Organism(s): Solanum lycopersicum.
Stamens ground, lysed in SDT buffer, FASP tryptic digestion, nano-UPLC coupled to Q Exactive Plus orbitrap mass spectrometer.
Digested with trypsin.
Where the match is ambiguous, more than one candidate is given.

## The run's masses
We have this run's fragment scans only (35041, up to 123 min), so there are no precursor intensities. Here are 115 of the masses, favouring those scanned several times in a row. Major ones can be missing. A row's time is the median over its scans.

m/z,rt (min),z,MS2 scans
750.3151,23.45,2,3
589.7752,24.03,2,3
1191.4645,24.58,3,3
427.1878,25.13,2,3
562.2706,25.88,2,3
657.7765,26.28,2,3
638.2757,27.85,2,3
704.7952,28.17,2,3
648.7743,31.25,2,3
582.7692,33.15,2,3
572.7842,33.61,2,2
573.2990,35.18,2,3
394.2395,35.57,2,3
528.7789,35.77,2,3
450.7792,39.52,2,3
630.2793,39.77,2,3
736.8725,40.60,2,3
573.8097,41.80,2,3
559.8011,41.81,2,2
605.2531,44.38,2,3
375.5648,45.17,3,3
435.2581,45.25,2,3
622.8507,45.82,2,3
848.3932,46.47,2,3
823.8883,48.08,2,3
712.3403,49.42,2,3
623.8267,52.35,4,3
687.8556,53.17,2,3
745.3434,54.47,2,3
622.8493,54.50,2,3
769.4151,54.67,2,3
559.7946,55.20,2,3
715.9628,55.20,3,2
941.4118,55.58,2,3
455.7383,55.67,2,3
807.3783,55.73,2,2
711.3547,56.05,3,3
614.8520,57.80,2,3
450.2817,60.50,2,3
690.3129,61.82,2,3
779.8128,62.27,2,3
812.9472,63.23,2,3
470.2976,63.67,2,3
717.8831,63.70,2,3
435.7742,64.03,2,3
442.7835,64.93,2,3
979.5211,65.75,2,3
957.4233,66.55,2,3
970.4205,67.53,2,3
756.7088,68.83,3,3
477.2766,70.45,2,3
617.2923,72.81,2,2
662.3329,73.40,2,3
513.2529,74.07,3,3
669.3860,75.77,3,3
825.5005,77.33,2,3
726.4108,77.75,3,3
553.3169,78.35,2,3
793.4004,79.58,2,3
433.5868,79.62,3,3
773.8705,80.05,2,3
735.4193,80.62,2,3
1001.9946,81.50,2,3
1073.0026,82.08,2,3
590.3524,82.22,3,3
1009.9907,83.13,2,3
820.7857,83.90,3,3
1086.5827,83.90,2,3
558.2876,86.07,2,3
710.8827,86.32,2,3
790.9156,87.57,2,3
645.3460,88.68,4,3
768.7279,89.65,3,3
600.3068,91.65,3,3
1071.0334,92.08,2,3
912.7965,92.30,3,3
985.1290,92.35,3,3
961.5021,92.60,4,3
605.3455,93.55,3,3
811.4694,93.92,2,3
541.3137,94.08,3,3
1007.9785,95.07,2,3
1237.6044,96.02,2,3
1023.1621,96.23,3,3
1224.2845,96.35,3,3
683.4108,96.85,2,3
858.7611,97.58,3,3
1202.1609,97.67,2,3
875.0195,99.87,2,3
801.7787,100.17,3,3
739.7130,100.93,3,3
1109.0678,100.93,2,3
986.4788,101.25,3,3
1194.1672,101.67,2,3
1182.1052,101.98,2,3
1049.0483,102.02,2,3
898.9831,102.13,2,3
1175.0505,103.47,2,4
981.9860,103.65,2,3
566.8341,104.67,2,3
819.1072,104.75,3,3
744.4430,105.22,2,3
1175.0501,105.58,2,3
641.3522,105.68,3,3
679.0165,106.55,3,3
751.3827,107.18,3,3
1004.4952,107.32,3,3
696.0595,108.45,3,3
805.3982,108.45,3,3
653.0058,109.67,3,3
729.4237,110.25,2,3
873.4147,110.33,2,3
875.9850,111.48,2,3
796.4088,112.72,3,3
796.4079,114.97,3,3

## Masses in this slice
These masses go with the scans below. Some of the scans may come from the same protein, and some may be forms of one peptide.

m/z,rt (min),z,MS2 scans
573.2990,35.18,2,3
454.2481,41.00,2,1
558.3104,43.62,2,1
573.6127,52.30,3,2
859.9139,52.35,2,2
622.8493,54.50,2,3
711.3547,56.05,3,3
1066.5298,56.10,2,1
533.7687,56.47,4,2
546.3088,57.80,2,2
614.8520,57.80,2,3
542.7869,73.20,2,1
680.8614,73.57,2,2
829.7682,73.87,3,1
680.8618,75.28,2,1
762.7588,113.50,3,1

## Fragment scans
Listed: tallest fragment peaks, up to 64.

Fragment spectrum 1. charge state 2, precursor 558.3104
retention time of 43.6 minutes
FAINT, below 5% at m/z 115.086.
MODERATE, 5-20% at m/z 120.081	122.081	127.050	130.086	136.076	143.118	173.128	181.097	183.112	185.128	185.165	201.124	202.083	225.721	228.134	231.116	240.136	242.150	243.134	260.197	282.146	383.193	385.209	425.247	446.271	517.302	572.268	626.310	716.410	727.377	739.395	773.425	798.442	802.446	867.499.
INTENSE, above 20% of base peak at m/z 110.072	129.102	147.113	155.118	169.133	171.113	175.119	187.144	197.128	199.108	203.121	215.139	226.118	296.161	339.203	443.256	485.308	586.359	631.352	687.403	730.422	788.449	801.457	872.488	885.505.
Identified fragments:
129.102: y1-H2O+
130.086: y1-NH3+
147.113: y1+
203.121: a2+
231.116: b2+
260.197: y2+
339.203: PQI internal
443.256: y8++
485.308: y4+
586.359: y5+
626.310: PTTTPQ internal
687.403: y6+
788.449: y7+
867.499: y8-H2O+
885.505: y8+
Suggested sequence: VMPTTTPQIK (confidence 0.99)

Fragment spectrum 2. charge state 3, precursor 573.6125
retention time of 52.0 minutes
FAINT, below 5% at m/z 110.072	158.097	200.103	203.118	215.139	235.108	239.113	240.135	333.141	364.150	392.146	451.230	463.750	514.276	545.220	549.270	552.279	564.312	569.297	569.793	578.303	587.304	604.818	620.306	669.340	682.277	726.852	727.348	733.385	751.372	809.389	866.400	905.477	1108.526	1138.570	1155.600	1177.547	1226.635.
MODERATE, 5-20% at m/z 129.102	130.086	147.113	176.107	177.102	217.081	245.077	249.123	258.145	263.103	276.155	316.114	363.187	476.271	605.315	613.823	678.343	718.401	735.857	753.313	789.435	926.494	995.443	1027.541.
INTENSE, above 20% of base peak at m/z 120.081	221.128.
Identified fragments:
110.072: immonium H
120.081: immonium F
129.102: y1-H2O+
130.086: y1-NH3+
147.113: y1+
200.103: AQ internal
217.081: SE internal
221.128: a2+
235.108: FD-CO internal
239.113: TH internal
245.077: DE internal
249.123: b2+
258.145: y2-H2O+
263.103: FD internal
276.155: y2+
316.114: DEA internal
363.187: y3+
364.150: b3+
392.146: FDE internal
451.230: HALE internal
463.750: y8++
476.271: y4+
514.276: y9++
569.297: y10-H2O++
569.793: y10-NH3++
578.303: y10++
587.304: y5-H2O+
604.818: y11-H2O++
605.315: y5+
613.823: y11++
669.340: y12-H2O++
678.343: y12++
718.401: y6+
726.852: y13-H2O++
727.348: y13-NH3++
735.857: y13++
789.435: y7+
809.389: y14++
926.494: y8+
1027.541: y9+
1138.570: y10-NH3+
1155.600: y10+
1226.635: y11+
Suggested sequence: TFDEAQTHALELSEK (confidence 0.99)

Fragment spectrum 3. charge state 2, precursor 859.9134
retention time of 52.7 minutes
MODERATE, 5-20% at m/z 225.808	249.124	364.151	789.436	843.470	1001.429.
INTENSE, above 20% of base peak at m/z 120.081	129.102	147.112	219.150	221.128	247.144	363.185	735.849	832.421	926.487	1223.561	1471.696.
Same neutral mass as scan 2, in a different charge state. Recurring here: scan 2's b2+, b3+, y1+, y3+, y7+, y8+ and y13++.
Identified fragments:
120.081: immonium F
129.102: y1-H2O+
147.112: y1+
221.128: a2+
249.124: b2+
363.185: y3+
364.151: b3+
735.849: y13++
789.436: y7+
926.487: y8+
1001.429: b9+
Suggested sequence: TFDEAQTHALELSEK (confidence 0.99)

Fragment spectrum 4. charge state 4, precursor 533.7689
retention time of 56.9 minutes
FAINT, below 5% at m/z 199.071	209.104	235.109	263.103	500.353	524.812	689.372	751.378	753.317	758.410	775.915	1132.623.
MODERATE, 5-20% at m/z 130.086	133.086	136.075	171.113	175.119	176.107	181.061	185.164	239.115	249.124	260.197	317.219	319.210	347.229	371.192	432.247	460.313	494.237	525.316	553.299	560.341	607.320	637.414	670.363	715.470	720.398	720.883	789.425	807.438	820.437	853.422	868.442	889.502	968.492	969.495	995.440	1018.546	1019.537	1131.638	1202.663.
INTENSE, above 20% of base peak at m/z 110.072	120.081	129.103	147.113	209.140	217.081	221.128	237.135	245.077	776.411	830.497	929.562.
Compared with scan 2, this peptide measures about 413.23 Da heavier. The peaks in common include that scan's b2+ and y1+. Shifted by that mass: that scan's y3+ to 776.411 (y7+ here), y4+ to 889.502 (y8+ here), y5+ to 1018.546 (y9+ here), y6+ to 1131.638 (y10+ here), y7+ to 1202.663 (y11+ here).
Identified fragments:
110.072: immonium H
120.081: immonium F
129.103: y1-H2O+
130.086: y1-NH3+
147.113: y1+
171.113: GL internal
199.071: SE-H2O internal
209.104: HA internal
217.081: SE internal
221.128: a2+
235.109: FD-CO internal
239.115: TH internal
245.077: DE internal
249.124: b2+
260.197: y2+
263.103: FD internal
317.219: y3+
432.247: y4+
560.341: y5+
670.363: y12++
720.883: y13++
758.410: y7-H2O+
775.915: y14-H2O++
776.411: y7+
820.437: y15++
889.502: y8+
1018.546: y9+
1131.638: y10+
1202.663: y11+
Suggested sequence: TFDEAQTHALELSEKDGLK (confidence 0.99)

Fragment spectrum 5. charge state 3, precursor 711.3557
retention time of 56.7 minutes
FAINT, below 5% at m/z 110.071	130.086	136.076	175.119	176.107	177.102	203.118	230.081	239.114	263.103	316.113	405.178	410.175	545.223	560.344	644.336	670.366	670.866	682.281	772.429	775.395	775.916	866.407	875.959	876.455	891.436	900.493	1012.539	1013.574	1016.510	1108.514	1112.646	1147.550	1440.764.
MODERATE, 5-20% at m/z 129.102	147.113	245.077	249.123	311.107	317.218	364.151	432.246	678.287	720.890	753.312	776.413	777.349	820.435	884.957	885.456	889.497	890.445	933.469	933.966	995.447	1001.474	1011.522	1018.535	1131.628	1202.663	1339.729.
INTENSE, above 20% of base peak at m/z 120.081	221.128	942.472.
Same neutral mass as scan 4, in a different charge state and at about the same time. Shared peaks include scan 4's y7+, y8+, y9+, y10+, y11+, y12++, y13++ and y15++.
Identified fragments:
110.071: immonium H
120.081: immonium F
129.102: y1-H2O+
130.086: y1-NH3+
147.113: y1+
221.128: a2+
239.114: TH internal
245.077: DE internal
249.123: b2+
263.103: FD internal
316.113: DEA internal
317.218: y3+
364.151: b3+
432.246: y4+
560.344: y5+
670.366: y12++
670.866: y12++ M+1
720.890: y13++
775.916: y14-H2O++
776.413: y7+
820.435: y15++
875.959: y16-H2O++
884.957: y16++
885.456: y16++ M+1
889.497: y8+
933.469: y17-H2O++
933.966: y17-NH3++
942.472: y17++
1018.535: y9+
1131.628: y10+
1202.663: y11+
1339.729: y12+
1440.764: y13+
Suggested sequence: TFDEAQTHALELSEKDGLK (confidence 0.99)

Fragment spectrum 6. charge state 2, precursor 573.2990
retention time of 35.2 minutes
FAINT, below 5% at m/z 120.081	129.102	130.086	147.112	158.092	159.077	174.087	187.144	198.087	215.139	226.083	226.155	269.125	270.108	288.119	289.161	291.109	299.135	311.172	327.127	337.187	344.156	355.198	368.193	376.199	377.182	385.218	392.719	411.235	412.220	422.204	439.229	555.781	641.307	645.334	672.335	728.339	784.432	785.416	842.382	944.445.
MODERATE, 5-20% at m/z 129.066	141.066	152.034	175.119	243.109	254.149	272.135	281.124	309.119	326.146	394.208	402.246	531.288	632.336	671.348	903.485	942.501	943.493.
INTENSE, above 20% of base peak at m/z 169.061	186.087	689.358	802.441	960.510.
Identified fragments:
141.066: GT-H2O internal
158.092: a2+
159.077: GT internal
169.061: b2-NH3+
175.119: y1+
186.087: b2+
187.144: TI-CO internal
215.139: TI internal
226.083: b3-NH3+
243.109: b3+
270.108: GTE-H2O internal
272.135: y2-NH3+
288.119: GTE internal
289.161: y2+
326.146: b4-H2O+
327.127: b4-NH3+
344.156: b4+
385.218: y3-NH3+
392.719: y7-H2O++
402.246: y3+
439.229: b5-H2O+
531.288: y4+
632.336: y5+
671.348: y6-H2O+
672.335: y6-NH3+
689.358: y6+
784.432: y7-H2O+
785.416: y7-NH3+
802.441: y7+
903.485: y8+
942.501: y9-H2O+
943.493: y9-NH3+
960.510: y9+
Suggested sequence: GQGTIGTEINR (confidence 0.99)

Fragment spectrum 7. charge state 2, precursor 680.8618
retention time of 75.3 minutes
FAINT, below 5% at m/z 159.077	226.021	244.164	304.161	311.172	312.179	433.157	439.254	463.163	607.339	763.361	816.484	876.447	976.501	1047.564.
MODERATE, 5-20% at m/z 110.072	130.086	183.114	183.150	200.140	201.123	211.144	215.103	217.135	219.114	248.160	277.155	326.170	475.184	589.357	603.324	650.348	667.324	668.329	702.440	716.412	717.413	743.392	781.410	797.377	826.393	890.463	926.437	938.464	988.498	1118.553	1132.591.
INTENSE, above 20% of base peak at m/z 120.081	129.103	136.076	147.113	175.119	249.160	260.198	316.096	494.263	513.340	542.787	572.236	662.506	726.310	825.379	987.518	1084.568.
Identified fragments:
120.081: immonium F
129.103: y1-H2O+
130.086: y1-NH3+
136.076: immonium Y
147.113: y1+
183.150: IP-CO internal
211.144: IP internal
249.160: a2+
260.198: y2+
277.155: b2+
475.184: PFDD internal
494.263: y9++
513.340: y5+
542.787: y10++
572.236: PPFDD internal
743.392: y7+
890.463: y8+
987.518: y9+
1084.568: y10+
Suggested sequence: YIPPFDDPGVIK (confidence 0.99)

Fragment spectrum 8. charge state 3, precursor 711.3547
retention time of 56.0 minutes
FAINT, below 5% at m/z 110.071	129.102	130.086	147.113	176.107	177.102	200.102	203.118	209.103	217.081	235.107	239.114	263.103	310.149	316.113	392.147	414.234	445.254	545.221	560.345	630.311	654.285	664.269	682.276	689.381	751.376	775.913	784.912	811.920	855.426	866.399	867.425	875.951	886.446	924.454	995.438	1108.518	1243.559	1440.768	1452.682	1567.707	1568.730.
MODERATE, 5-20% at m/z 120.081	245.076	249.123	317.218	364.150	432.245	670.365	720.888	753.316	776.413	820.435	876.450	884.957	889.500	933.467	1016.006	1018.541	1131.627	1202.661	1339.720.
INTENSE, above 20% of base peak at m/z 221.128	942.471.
The same precursor as scan 5. The peaks in common include scan 5's y11+, y12+, y12++, y13+, y13++, y15++, y16++ and y17++.
Identified fragments:
110.071: immonium H
120.081: immonium F
129.102: y1-H2O+
130.086: y1-NH3+
147.113: y1+
200.102: AQ internal
209.103: HA internal
217.081: SE internal
221.128: a2+
235.107: FD-CO internal
239.114: TH internal
245.076: DE internal
249.123: b2+
263.103: FD internal
310.149: THA internal
316.113: DEA internal
317.218: y3+
364.150: b3+
392.147: FDE internal
414.234: y4-H2O+
432.245: y4+
445.254: y8++
560.345: y5+
670.365: y12++
689.381: y6+
720.888: y13++
775.913: y14-H2O++
776.413: y7+
784.912: y14++
811.920: y15-NH3++
820.435: y15++
875.951: y16-H2O++
876.450: y16-NH3++
884.957: y16++
889.500: y8+
933.467: y17-H2O++
942.471: y17++
1016.006: y18++
1018.541: y9+
1131.627: y10+
1202.661: y11+
1243.559: b11+
1339.720: y12+
1440.768: y13+
Suggested sequence: TFDEAQTHALELSEKDGLK (confidence 0.99)

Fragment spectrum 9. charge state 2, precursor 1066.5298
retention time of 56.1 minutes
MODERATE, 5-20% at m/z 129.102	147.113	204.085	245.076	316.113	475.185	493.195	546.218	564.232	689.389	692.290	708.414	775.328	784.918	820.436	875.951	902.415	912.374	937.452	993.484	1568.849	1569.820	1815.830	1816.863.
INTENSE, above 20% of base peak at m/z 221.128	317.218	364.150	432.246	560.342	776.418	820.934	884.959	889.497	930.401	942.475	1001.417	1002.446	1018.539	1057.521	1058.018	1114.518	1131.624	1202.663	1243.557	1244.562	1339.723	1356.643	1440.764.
Same neutral mass as scan 5, in a different charge state. Recurring here: that scan's y9+, y10+, y11+, y12+, y13+, y15++, y16++ and y17++.
Identified fragments:
129.102: y1-H2O+
147.113: y1+
221.128: a2+
245.076: DE internal
316.113: DEA internal
317.218: y3+
364.150: b3+
432.246: y4+
475.185: b4-H2O+
493.195: b4+
546.218: b5-H2O+
560.342: y5+
564.232: b5+
689.389: y6+
692.290: b6+
775.328: b7-H2O+
776.418: y7+
784.918: y14++
820.436: y15++
820.934: y15++ M+1
875.951: y16-H2O++
884.959: y16++
889.497: y8+
912.374: b8-H2O+
930.401: b8+
942.475: y17++
993.484: b18++
1018.539: y9+
1057.521: p-H2O++
1058.018: p-NH3++
1114.518: b10+
1131.624: y10+
1202.663: y11+
1243.557: b11+
1244.562: b11+ M+1
1339.723: y12+
1356.643: b12+
1440.764: y13+
1568.849: y14+
1815.830: b16+
Suggested sequence: TFDEAQTHALELSEKDGLK (confidence 0.99)

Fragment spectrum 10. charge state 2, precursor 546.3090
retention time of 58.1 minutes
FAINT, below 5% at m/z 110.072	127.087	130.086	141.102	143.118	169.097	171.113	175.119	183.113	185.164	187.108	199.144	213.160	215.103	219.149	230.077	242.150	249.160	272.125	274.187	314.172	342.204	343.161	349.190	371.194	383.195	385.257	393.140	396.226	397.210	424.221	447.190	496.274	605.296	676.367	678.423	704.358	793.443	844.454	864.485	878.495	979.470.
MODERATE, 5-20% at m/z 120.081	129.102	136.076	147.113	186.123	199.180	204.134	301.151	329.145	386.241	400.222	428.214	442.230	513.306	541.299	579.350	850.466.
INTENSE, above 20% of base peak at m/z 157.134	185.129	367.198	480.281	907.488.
Identified fragments:
129.102: y1-H2O+
130.086: y1-NH3+
136.076: immonium Y
143.118: LG-CO internal
147.113: y1+
157.134: a2+
171.113: LG internal
185.129: b2+
185.164: VL-CO internal
186.123: y2-H2O+
187.108: y2-NH3+
199.144: VV internal
204.134: y2+
213.160: VL internal
215.103: DV internal
230.077: GGD internal
242.150: b3+
272.125: GDV internal
314.172: DVV internal
329.145: GGDV internal
343.161: LGGD internal
349.190: y3-H2O+
367.198: y3+
371.194: GDVV internal
480.281: y4+
579.350: y5+
678.423: y6+
793.443: y7+
850.466: y8+
907.488: y9+
Suggested sequence: ALGGDVVLYGK (confidence 0.99)

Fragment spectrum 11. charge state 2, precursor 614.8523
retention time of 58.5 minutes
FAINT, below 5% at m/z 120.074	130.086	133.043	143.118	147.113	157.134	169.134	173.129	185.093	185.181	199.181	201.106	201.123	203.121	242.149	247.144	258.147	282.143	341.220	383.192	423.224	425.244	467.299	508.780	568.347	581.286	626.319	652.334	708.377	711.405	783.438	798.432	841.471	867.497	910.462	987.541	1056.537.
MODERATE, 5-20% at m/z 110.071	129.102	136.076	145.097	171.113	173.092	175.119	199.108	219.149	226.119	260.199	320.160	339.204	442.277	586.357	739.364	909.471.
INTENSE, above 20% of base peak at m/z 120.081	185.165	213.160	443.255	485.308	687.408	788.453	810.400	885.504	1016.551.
Relative to scan 1, the neutral mass is about 113.08 Da heavier. The peaks in common include that scan's y1+, y2+, y4+, y5+, y6+, y7+, y8+ and y8++.
Identified fragments:
129.102: y1-H2O+
130.086: y1-NH3+
147.113: y1+
171.113: PT-CO internal
185.165: a2+
199.108: PT internal
213.160: b2+
226.119: PQ internal
242.149: QI internal
260.199: y2+
339.204: PQI internal
443.255: y8++
467.299: y4-H2O+
485.308: y4+
508.780: y9++
568.347: y5-H2O+
586.357: y5+
626.319: PTTTPQ internal
687.408: y6+
788.453: y7+
867.497: y8-H2O+
885.504: y8+
1016.551: y9+
Suggested sequence: IVMPTTTPQIK (confidence 0.99)

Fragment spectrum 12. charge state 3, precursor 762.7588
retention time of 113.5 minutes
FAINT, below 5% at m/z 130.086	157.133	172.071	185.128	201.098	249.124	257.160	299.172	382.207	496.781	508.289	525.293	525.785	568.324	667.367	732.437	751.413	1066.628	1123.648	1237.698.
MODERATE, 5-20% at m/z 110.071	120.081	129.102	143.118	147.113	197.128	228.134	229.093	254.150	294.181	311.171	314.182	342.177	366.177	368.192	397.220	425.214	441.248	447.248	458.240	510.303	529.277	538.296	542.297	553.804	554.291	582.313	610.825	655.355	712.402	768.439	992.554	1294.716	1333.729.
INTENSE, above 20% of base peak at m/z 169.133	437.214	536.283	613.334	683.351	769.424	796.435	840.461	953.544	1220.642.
Identified fragments:
110.071: immonium H
120.081: immonium F
129.102: y1-H2O+
130.086: y1-NH3+
147.113: y1+
157.133: IA-CO internal
169.133: PV-CO internal
172.071: GGG internal
185.128: IA internal
197.128: PV internal
228.134: GGL internal
229.093: GGGG internal
249.124: TF internal
254.150: PVG internal
294.181: y2+
299.172: AGVA internal
311.171: PVGG internal
342.177: b6++
366.177: b3+
368.192: PVGGG internal
425.214: PVGGGG internal
437.214: b4+
441.248: y3+
447.248: b8++
496.781: b9++
508.289: a5+
525.293: b10++
536.283: b5+
542.297: y4+
553.804: b11++
582.313: b12++
610.825: b13++
613.334: y5+
655.355: a6+
667.367: b14++
683.351: b6+
712.402: y6+
751.413: y7-H2O+
768.439: a7+
769.424: y7+
796.435: b7+
840.461: y8+
953.544: y9+
992.554: b9+
1066.628: y10+
1123.648: y11+
1220.642: b13+
1237.698: y13+
1294.716: y14+
1333.729: b14+
Suggested sequence: DIHAVFIPVGGGGLIAGVATFFK (confidence 0.99)

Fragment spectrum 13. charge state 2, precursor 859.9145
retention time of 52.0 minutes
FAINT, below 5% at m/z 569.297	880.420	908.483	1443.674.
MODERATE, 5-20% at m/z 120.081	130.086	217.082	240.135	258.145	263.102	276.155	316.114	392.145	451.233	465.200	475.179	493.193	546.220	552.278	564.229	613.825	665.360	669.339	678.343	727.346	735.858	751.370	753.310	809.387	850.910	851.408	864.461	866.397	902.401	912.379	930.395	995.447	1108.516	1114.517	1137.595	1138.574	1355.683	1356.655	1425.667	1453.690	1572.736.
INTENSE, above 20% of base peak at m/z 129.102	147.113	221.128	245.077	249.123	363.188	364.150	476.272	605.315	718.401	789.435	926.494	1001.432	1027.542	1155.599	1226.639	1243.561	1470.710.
Same neutral mass as scan 2, at another charge and at about the same time. Recurring here: that scan's y8+, y9+, y10+, y11+, y11++, y12++, y13++ and y14++.
Identified fragments:
120.081: immonium F
129.102: y1-H2O+
130.086: y1-NH3+
147.113: y1+
217.082: SE internal
221.128: a2+
245.077: DE internal
249.123: b2+
258.145: y2-H2O+
263.102: FD internal
276.155: y2+
316.114: DEA internal
363.188: y3+
364.150: b3+
392.145: FDE internal
451.233: HALE internal
465.200: a4+
475.179: b4-H2O+
476.272: y4+
493.193: b4+
546.220: b5-H2O+
564.229: b5+
569.297: y10-H2O++
605.315: y5+
613.825: y11++
669.339: y12-H2O++
678.343: y12++
718.401: y6+
727.346: y13-NH3++
735.858: y13++
789.435: y7+
809.387: y14++
850.910: p-H2O++
851.408: p-NH3++
902.401: a8+
908.483: y8-H2O+
912.379: b8-H2O+
926.494: y8+
930.395: b8+
1001.432: b9+
1027.542: y9+
1114.517: b10+
1137.595: y10-H2O+
1138.574: y10-NH3+
1155.599: y10+
1226.639: y11+
1243.561: b11+
1355.683: y12+
1356.655: b12+
1425.667: b13-H2O+
1443.674: b13+
1453.690: y13-NH3+
1470.710: y13+
Suggested sequence: TFDEAQTHALELSEK (confidence 0.99)

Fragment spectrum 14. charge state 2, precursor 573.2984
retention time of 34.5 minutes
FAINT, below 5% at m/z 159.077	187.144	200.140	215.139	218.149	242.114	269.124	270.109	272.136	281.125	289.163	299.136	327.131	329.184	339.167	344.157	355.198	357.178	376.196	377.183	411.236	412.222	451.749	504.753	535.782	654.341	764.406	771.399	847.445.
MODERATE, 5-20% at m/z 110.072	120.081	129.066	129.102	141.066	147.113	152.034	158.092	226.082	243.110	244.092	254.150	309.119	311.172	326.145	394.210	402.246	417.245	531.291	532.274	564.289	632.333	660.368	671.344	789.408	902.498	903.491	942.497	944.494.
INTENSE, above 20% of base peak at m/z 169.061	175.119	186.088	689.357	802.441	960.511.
Same precursor as scan 6. Shared peaks include scan 6's y2+, y3+, y4+, y5+, y6+, y7+, y8+ and y9+.
Identified fragments:
141.066: GT-H2O internal
158.092: a2+
159.077: GT internal
169.061: b2-NH3+
175.119: y1+
186.088: b2+
187.144: TI-CO internal
215.139: TI internal
226.082: b3-NH3+
243.110: b3+
272.136: y2-NH3+
289.163: y2+
326.145: b4-H2O+
327.131: b4-NH3+
329.184: GTIG internal
339.167: EIN-H2O internal
344.157: b4+
357.178: EIN internal
402.246: y3+
531.291: y4+
535.782: y10-H2O++
564.289: p-H2O++
632.333: y5+
671.344: y6-H2O+
689.357: y6+
802.441: y7+
903.491: y8+
942.497: y9-H2O+
960.511: y9+
Suggested sequence: GQGTIGTEINR (confidence 0.99)

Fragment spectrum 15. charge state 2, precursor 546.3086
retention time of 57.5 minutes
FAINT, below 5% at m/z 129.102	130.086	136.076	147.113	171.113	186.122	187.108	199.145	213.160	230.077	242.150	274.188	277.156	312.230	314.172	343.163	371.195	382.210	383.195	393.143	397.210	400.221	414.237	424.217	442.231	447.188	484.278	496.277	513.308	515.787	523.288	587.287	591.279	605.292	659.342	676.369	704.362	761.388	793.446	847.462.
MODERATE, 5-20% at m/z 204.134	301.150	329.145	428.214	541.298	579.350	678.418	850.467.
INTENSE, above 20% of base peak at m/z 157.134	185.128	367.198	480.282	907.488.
The same precursor as scan 10. The peaks in common include that scan's y2+, y3+, y4+, y5+, y6+, y7+, y8+ and y9+.
Identified fragments:
129.102: y1-H2O+
130.086: y1-NH3+
136.076: immonium Y
147.113: y1+
157.134: a2+
171.113: LG internal
185.128: b2+
186.122: y2-H2O+
187.108: y2-NH3+
199.145: VV internal
204.134: y2+
213.160: VL internal
230.077: GGD internal
242.150: b3+
277.156: LY internal
312.230: VVL internal
314.172: DVV internal
329.145: GGDV internal
343.163: LGGD internal
367.198: y3+
371.195: GDVV internal
480.282: y4+
579.350: y5+
678.418: y6+
793.446: y7+
850.467: y8+
907.488: y9+
Suggested sequence: ALGGDVVLYGK (confidence 0.99)

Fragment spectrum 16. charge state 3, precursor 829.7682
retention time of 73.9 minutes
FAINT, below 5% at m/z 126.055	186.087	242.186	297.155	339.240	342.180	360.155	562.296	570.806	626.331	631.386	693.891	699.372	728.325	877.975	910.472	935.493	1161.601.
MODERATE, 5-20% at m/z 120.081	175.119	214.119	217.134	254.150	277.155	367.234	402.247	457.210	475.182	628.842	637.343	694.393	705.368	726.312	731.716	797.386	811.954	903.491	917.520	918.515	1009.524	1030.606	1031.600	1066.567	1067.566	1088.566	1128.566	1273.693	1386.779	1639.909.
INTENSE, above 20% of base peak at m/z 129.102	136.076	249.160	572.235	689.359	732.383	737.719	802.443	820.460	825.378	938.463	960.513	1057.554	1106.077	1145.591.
Against scan 7, this peptide measures about 1126.57 Da heavier. Recurring here: scan 7's b2+. Moved by the same mass, divided by the ion's charge: that scan's y1+ to 1273.693 (y12+ here), y2+ to 1386.779 (y13+ here), y5+ to 1639.909 (y16+ here), y9++ to 1057.554 (y20++ here), y10++ to 1106.077 (y21++ here).
Identified fragments:
120.081: immonium F
136.076: immonium Y
175.119: y1+
186.087: GQ internal
242.186: IK internal
249.160: a2+
254.150: PGV internal
277.155: b2+
342.180: PPF internal
360.155: PFD internal
367.234: PGVI internal
402.247: y3+
457.210: PPFD internal
475.182: PFDD internal
572.235: PPFDD internal
628.842: y12-NH3++
637.343: y12++
689.359: y6+
693.891: y13++
705.368: y20+++
737.719: y21+++
802.443: y7+
811.954: y16-NH3++
820.460: y16++
877.975: y17++
903.491: y8+
935.493: y18++
960.513: y9+
1057.554: y20++
1088.566: y10+
1106.077: y21++
1128.566: y11-NH3+
1145.591: y11+
1273.693: y12+
1386.779: y13+
1639.909: y16+
Suggested sequence: YIPPFDDPGVIKGQGTIGTEINR (confidence 0.99)

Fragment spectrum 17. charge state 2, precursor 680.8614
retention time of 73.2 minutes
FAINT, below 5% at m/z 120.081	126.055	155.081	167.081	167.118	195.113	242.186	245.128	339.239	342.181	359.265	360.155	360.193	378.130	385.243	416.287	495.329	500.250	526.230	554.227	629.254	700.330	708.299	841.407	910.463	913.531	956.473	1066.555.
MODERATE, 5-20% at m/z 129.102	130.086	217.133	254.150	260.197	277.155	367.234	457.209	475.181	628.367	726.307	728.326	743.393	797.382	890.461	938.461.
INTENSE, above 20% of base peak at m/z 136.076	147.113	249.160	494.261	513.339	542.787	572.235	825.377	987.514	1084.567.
Same precursor as scan 7, but 2 min earlier. Recurring here: that scan's y2+, y5+, y7+, y8+, y9+, y9++, y10+ and y10++.
Identified fragments:
120.081: immonium F
129.102: y1-H2O+
130.086: y1-NH3+
136.076: immonium Y
147.113: y1+
155.081: PG internal
167.118: PP-CO internal
195.113: PP internal
217.133: PF-CO internal
242.186: y2-H2O+
245.128: PF internal
249.160: a2+
254.150: PGV internal
260.197: y2+
277.155: b2+
342.181: PPF internal
359.265: y3+
360.155: PFD internal
367.234: PGVI internal
378.130: FDD internal
416.287: y4+
457.209: PPFD internal
475.181: PFDD internal
494.261: y9++
513.339: y5+
542.787: y10++
572.235: PPFDD internal
628.367: y6+
629.254: PFDDPG internal
743.393: y7+
890.461: y8+
987.514: y9+
1066.555: y10-H2O+
1084.567: y10+
Suggested sequence: YIPPFDDPGVIK (confidence 0.99)

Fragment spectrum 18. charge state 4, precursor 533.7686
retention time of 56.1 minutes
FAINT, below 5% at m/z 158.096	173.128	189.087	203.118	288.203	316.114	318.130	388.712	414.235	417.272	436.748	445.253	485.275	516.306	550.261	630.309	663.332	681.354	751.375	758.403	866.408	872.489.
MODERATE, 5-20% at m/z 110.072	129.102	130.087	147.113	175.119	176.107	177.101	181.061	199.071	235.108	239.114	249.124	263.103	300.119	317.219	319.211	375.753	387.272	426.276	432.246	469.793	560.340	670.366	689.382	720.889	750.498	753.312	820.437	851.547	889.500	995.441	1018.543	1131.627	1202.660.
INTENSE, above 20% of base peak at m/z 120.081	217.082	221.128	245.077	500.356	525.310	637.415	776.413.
The same neutral mass as scan 5, in a different charge state. Recurring here: scan 5's y7+, y8+, y9+, y10+, y11+, y12++, y13++ and y15++.
Identified fragments:
110.072: immonium H
120.081: immonium F
129.102: y1-H2O+
130.087: y1-NH3+
147.113: y1+
189.087: SE-CO internal
199.071: SE-H2O internal
217.082: SE internal
221.128: a2+
235.108: FD-CO internal
239.114: TH internal
245.077: DE internal
249.124: b2+
263.103: FD internal
316.114: DEA internal
317.219: y3+
388.712: y7++
414.235: y4-H2O+
432.246: y4+
445.253: y8++
560.340: y5+
670.366: y12++
689.382: y6+
720.889: y13++
758.403: y7-H2O+
776.413: y7+
820.437: y15++
889.500: y8+
1018.543: y9+
1131.627: y10+
1202.660: y11+
Suggested sequence: TFDEAQTHALELSEKDGLK (confidence 0.99)

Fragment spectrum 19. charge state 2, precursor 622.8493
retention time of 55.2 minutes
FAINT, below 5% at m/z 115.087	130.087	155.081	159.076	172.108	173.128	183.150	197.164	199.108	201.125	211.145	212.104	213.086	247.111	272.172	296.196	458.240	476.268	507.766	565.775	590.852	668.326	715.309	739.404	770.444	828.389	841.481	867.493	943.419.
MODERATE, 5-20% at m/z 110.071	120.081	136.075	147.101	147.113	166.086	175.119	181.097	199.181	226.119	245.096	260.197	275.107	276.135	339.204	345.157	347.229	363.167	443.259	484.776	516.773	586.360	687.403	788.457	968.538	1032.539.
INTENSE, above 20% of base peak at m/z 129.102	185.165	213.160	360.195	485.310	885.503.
Against scan 11, the neutral mass is about 15.99 Da heavier. Recurring here: that scan's y1+, y2+, y4+, y5+, y6+, y7+, y8+ and y8++. Shifted by that mass, divided by the ion's charge: that scan's y9+ to 1032.539, y9++ to 516.773.
Identified fragments:
129.102: y1-H2O+
130.087: y1-NH3+
147.113: y1+
181.097: PT-H2O internal
185.165: a2+
199.108: PT internal
213.160: b2+
226.119: PQ internal
245.096: M[Oxidation]P internal
247.111: VM[Oxidation] internal
260.197: y2+
296.196: b3-CH4SO+
339.204: PQI internal
360.195: b3+
443.259: y8++
484.776: y9-CH4SO++
485.310: y4+
507.766: y9-H2O++
516.773: y9++
586.360: y5+
590.852: p-CH4SO++
687.403: y6+
770.444: y7-H2O+
788.457: y7+
867.493: y8-H2O+
885.503: y8+
968.538: y9-CH4SO+
1032.539: y9+
Suggested sequence: IVM[Oxidation]PTTTPQIK (confidence 0.99)

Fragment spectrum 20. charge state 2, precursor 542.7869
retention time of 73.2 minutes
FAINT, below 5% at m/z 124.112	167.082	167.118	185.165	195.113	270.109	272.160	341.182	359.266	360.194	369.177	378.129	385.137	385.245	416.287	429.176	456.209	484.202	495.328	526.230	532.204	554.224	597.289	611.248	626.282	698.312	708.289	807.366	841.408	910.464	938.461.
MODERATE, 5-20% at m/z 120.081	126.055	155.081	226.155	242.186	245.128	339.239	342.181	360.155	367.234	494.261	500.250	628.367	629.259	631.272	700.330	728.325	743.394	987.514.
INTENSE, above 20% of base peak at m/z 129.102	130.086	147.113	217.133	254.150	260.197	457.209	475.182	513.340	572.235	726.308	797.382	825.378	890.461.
Compared with scan 17, the neutral mass is about 276.15 Da lighter. Shared peaks include that scan's y3+, y4+, y5+, y6+, y7+, y8+, y9+ and y9++.
Identified fragments:
120.081: immonium F
129.102: y1-H2O+
130.086: y1-NH3+
147.113: y1+
155.081: PG internal
167.118: a2+
195.113: b2+
217.133: PF-CO internal
242.186: y2-H2O+
245.128: PF internal
254.150: PGV internal
260.197: y2+
270.109: DPG internal
342.181: b3+
359.266: y3+
360.155: PFD internal
367.234: PGVI internal
369.177: DPGV internal
378.129: FDD internal
385.137: DDPG internal
416.287: y4+
457.209: b4+
475.182: PFDD internal
494.261: y9++
513.340: y5+
554.224: b5-H2O+
572.235: b5+
628.367: y6+
629.259: PFDDPG internal
698.312: a7+
726.308: b7+
743.394: y7+
797.382: a8+
807.366: b8-H2O+
825.378: b8+
890.461: y8+
910.464: a9+
938.461: b9+
987.514: y9+
Suggested sequence: PPFDDPGVIK (confidence 0.99)

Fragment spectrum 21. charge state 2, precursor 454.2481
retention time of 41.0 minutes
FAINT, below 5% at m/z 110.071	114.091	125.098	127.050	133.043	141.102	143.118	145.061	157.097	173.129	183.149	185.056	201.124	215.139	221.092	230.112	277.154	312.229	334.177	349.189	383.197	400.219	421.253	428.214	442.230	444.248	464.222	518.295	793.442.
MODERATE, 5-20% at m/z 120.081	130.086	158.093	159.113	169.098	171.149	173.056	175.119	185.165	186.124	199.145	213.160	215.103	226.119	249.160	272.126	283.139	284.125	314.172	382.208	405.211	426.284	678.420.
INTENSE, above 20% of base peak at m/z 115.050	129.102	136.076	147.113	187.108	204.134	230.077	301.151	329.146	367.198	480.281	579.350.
Relative to scan 15, the neutral mass is about 184.12 Da lighter. The peaks in common include scan 15's y1+, y2+, y3+, y4+, y5+, y6+ and y7+.
Identified fragments:
115.050: b2+
129.102: y1-H2O+
130.086: y1-NH3+
136.076: immonium Y
145.061: GD-CO internal
147.113: y1+
171.149: VV-CO internal
173.056: GD internal
185.165: VL-CO internal
186.124: y2-H2O+
187.108: y2-NH3+
199.145: VV internal
204.134: y2+
213.160: VL internal
215.103: DV internal
221.092: YG internal
230.077: b3+
249.160: LY-CO internal
272.126: GDV internal
277.154: LY internal
301.151: a4+
312.229: VVL internal
314.172: DVV internal
329.146: b4+
334.177: LYG internal
349.189: y3-H2O+
367.198: y3+
400.219: a5+
428.214: b5+
480.281: y4+
579.350: y5+
678.420: y6+
793.442: y7+
Suggested sequence: GGDVVLYGK (confidence 0.99)

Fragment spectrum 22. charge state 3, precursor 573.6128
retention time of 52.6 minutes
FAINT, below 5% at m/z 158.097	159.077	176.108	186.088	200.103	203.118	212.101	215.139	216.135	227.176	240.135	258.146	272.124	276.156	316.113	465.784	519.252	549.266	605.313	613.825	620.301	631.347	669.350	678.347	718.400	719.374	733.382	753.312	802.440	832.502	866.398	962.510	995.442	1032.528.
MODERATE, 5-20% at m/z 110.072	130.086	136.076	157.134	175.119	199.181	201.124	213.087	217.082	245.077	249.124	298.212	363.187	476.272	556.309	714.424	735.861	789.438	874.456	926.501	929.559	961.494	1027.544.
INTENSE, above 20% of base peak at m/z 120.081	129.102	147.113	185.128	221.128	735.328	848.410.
The same precursor as scan 2. The peaks in common include that scan's y5+, y6+, y7+, y8+, y9+, y11++, y12++ and y13++.
Identified fragments:
110.072: immonium H
120.081: immonium F
129.102: y1-H2O+
130.086: y1-NH3+
147.113: y1+
157.134: AL-CO internal
185.128: AL internal
200.103: AQ internal
201.124: LS internal
217.082: SE internal
221.128: a2+
245.077: DE internal
249.124: b2+
258.146: y2-H2O+
276.156: y2+
316.113: DEA internal
363.187: y3+
476.272: y4+
605.313: y5+
613.825: y11++
678.347: y12++
718.400: y6+
735.861: y13++
789.438: y7+
926.501: y8+
1027.544: y9+
Suggested sequence: TFDEAQTHALELSEK (confidence 0.99)

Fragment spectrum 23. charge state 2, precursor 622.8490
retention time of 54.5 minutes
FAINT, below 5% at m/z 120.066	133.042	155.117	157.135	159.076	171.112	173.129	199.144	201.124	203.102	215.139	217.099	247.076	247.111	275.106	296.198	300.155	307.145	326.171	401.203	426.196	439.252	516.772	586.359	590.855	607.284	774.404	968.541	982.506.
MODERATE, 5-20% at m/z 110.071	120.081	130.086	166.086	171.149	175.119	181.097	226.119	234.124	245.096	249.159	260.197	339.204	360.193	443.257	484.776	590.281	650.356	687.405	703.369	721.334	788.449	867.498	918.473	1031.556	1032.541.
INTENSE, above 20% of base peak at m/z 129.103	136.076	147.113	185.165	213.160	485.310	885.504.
Same precursor as scan 19. The peaks in common include scan 19's y4+, y5+, y6+, y7+, y8+, y8++, y9+ and y9++.
Identified fragments:
129.103: y1-H2O+
130.086: y1-NH3+
147.113: y1+
185.165: a2+
203.102: TT internal
213.160: b2+
217.099: M[Oxidation]P-CO internal
226.119: PQ internal
245.096: M[Oxidation]P internal
247.111: VM[Oxidation] internal
260.197: y2+
296.198: b3-CH4SO+
300.155: PTT internal
339.204: PQI internal
360.193: b3+
401.203: PTTT internal
443.257: y8++
484.776: y9-CH4SO++
485.310: y4+
516.772: y9++
586.359: y5+
590.855: p-CH4SO++
687.405: y6+
788.449: y7+
867.498: y8-H2O+
885.504: y8+
968.541: y9-CH4SO+
1032.541: y9+
Suggested sequence: IVM[Oxidation]PTTTPQIK (confidence 0.99)

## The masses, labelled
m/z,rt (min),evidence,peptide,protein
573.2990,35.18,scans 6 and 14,GQGTIGTEINR,TD2
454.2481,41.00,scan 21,GGDVVLYGK,TD2
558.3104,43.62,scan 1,VMPTTTPQIK,TD2
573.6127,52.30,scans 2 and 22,TFDEAQTHALELSEK,TD2
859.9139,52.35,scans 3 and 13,TFDEAQTHALELSEK,TD2
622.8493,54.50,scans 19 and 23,IVM[Oxidation]PTTTPQIK,TD2
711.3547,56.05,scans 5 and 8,TFDEAQTHALELSEKDGLK,TD2
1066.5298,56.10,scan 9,TFDEAQTHALELSEKDGLK,TD2
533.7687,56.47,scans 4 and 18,TFDEAQTHALELSEKDGLK,TD2
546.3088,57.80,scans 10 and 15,ALGGDVVLYGK,TD2
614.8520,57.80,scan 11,IVMPTTTPQIK,TD2
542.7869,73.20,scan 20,PPFDDPGVIK,TD2
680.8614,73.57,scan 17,YIPPFDDPGVIK,TD2
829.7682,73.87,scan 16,YIPPFDDPGVIKGQGTIGTEINR,TD2
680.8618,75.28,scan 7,YIPPFDDPGVIK,TD2
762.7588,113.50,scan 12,DIHAVFIPVGGGGLIAGVATFFK,TD2

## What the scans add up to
- Scans 1, 2, 3, 4, 5, 6, 7, 8, 9, 10, 11, 12, 13, 14, 15, 16, 17, 18, 19, 20, 21, 22 and 23: 11 peptides of Threonine dehydratase 2 biosynthetic, chloroplastic (TD2, P25306). These scans cover residues 188-198, 204-256 and 260-282 of its 595 residues.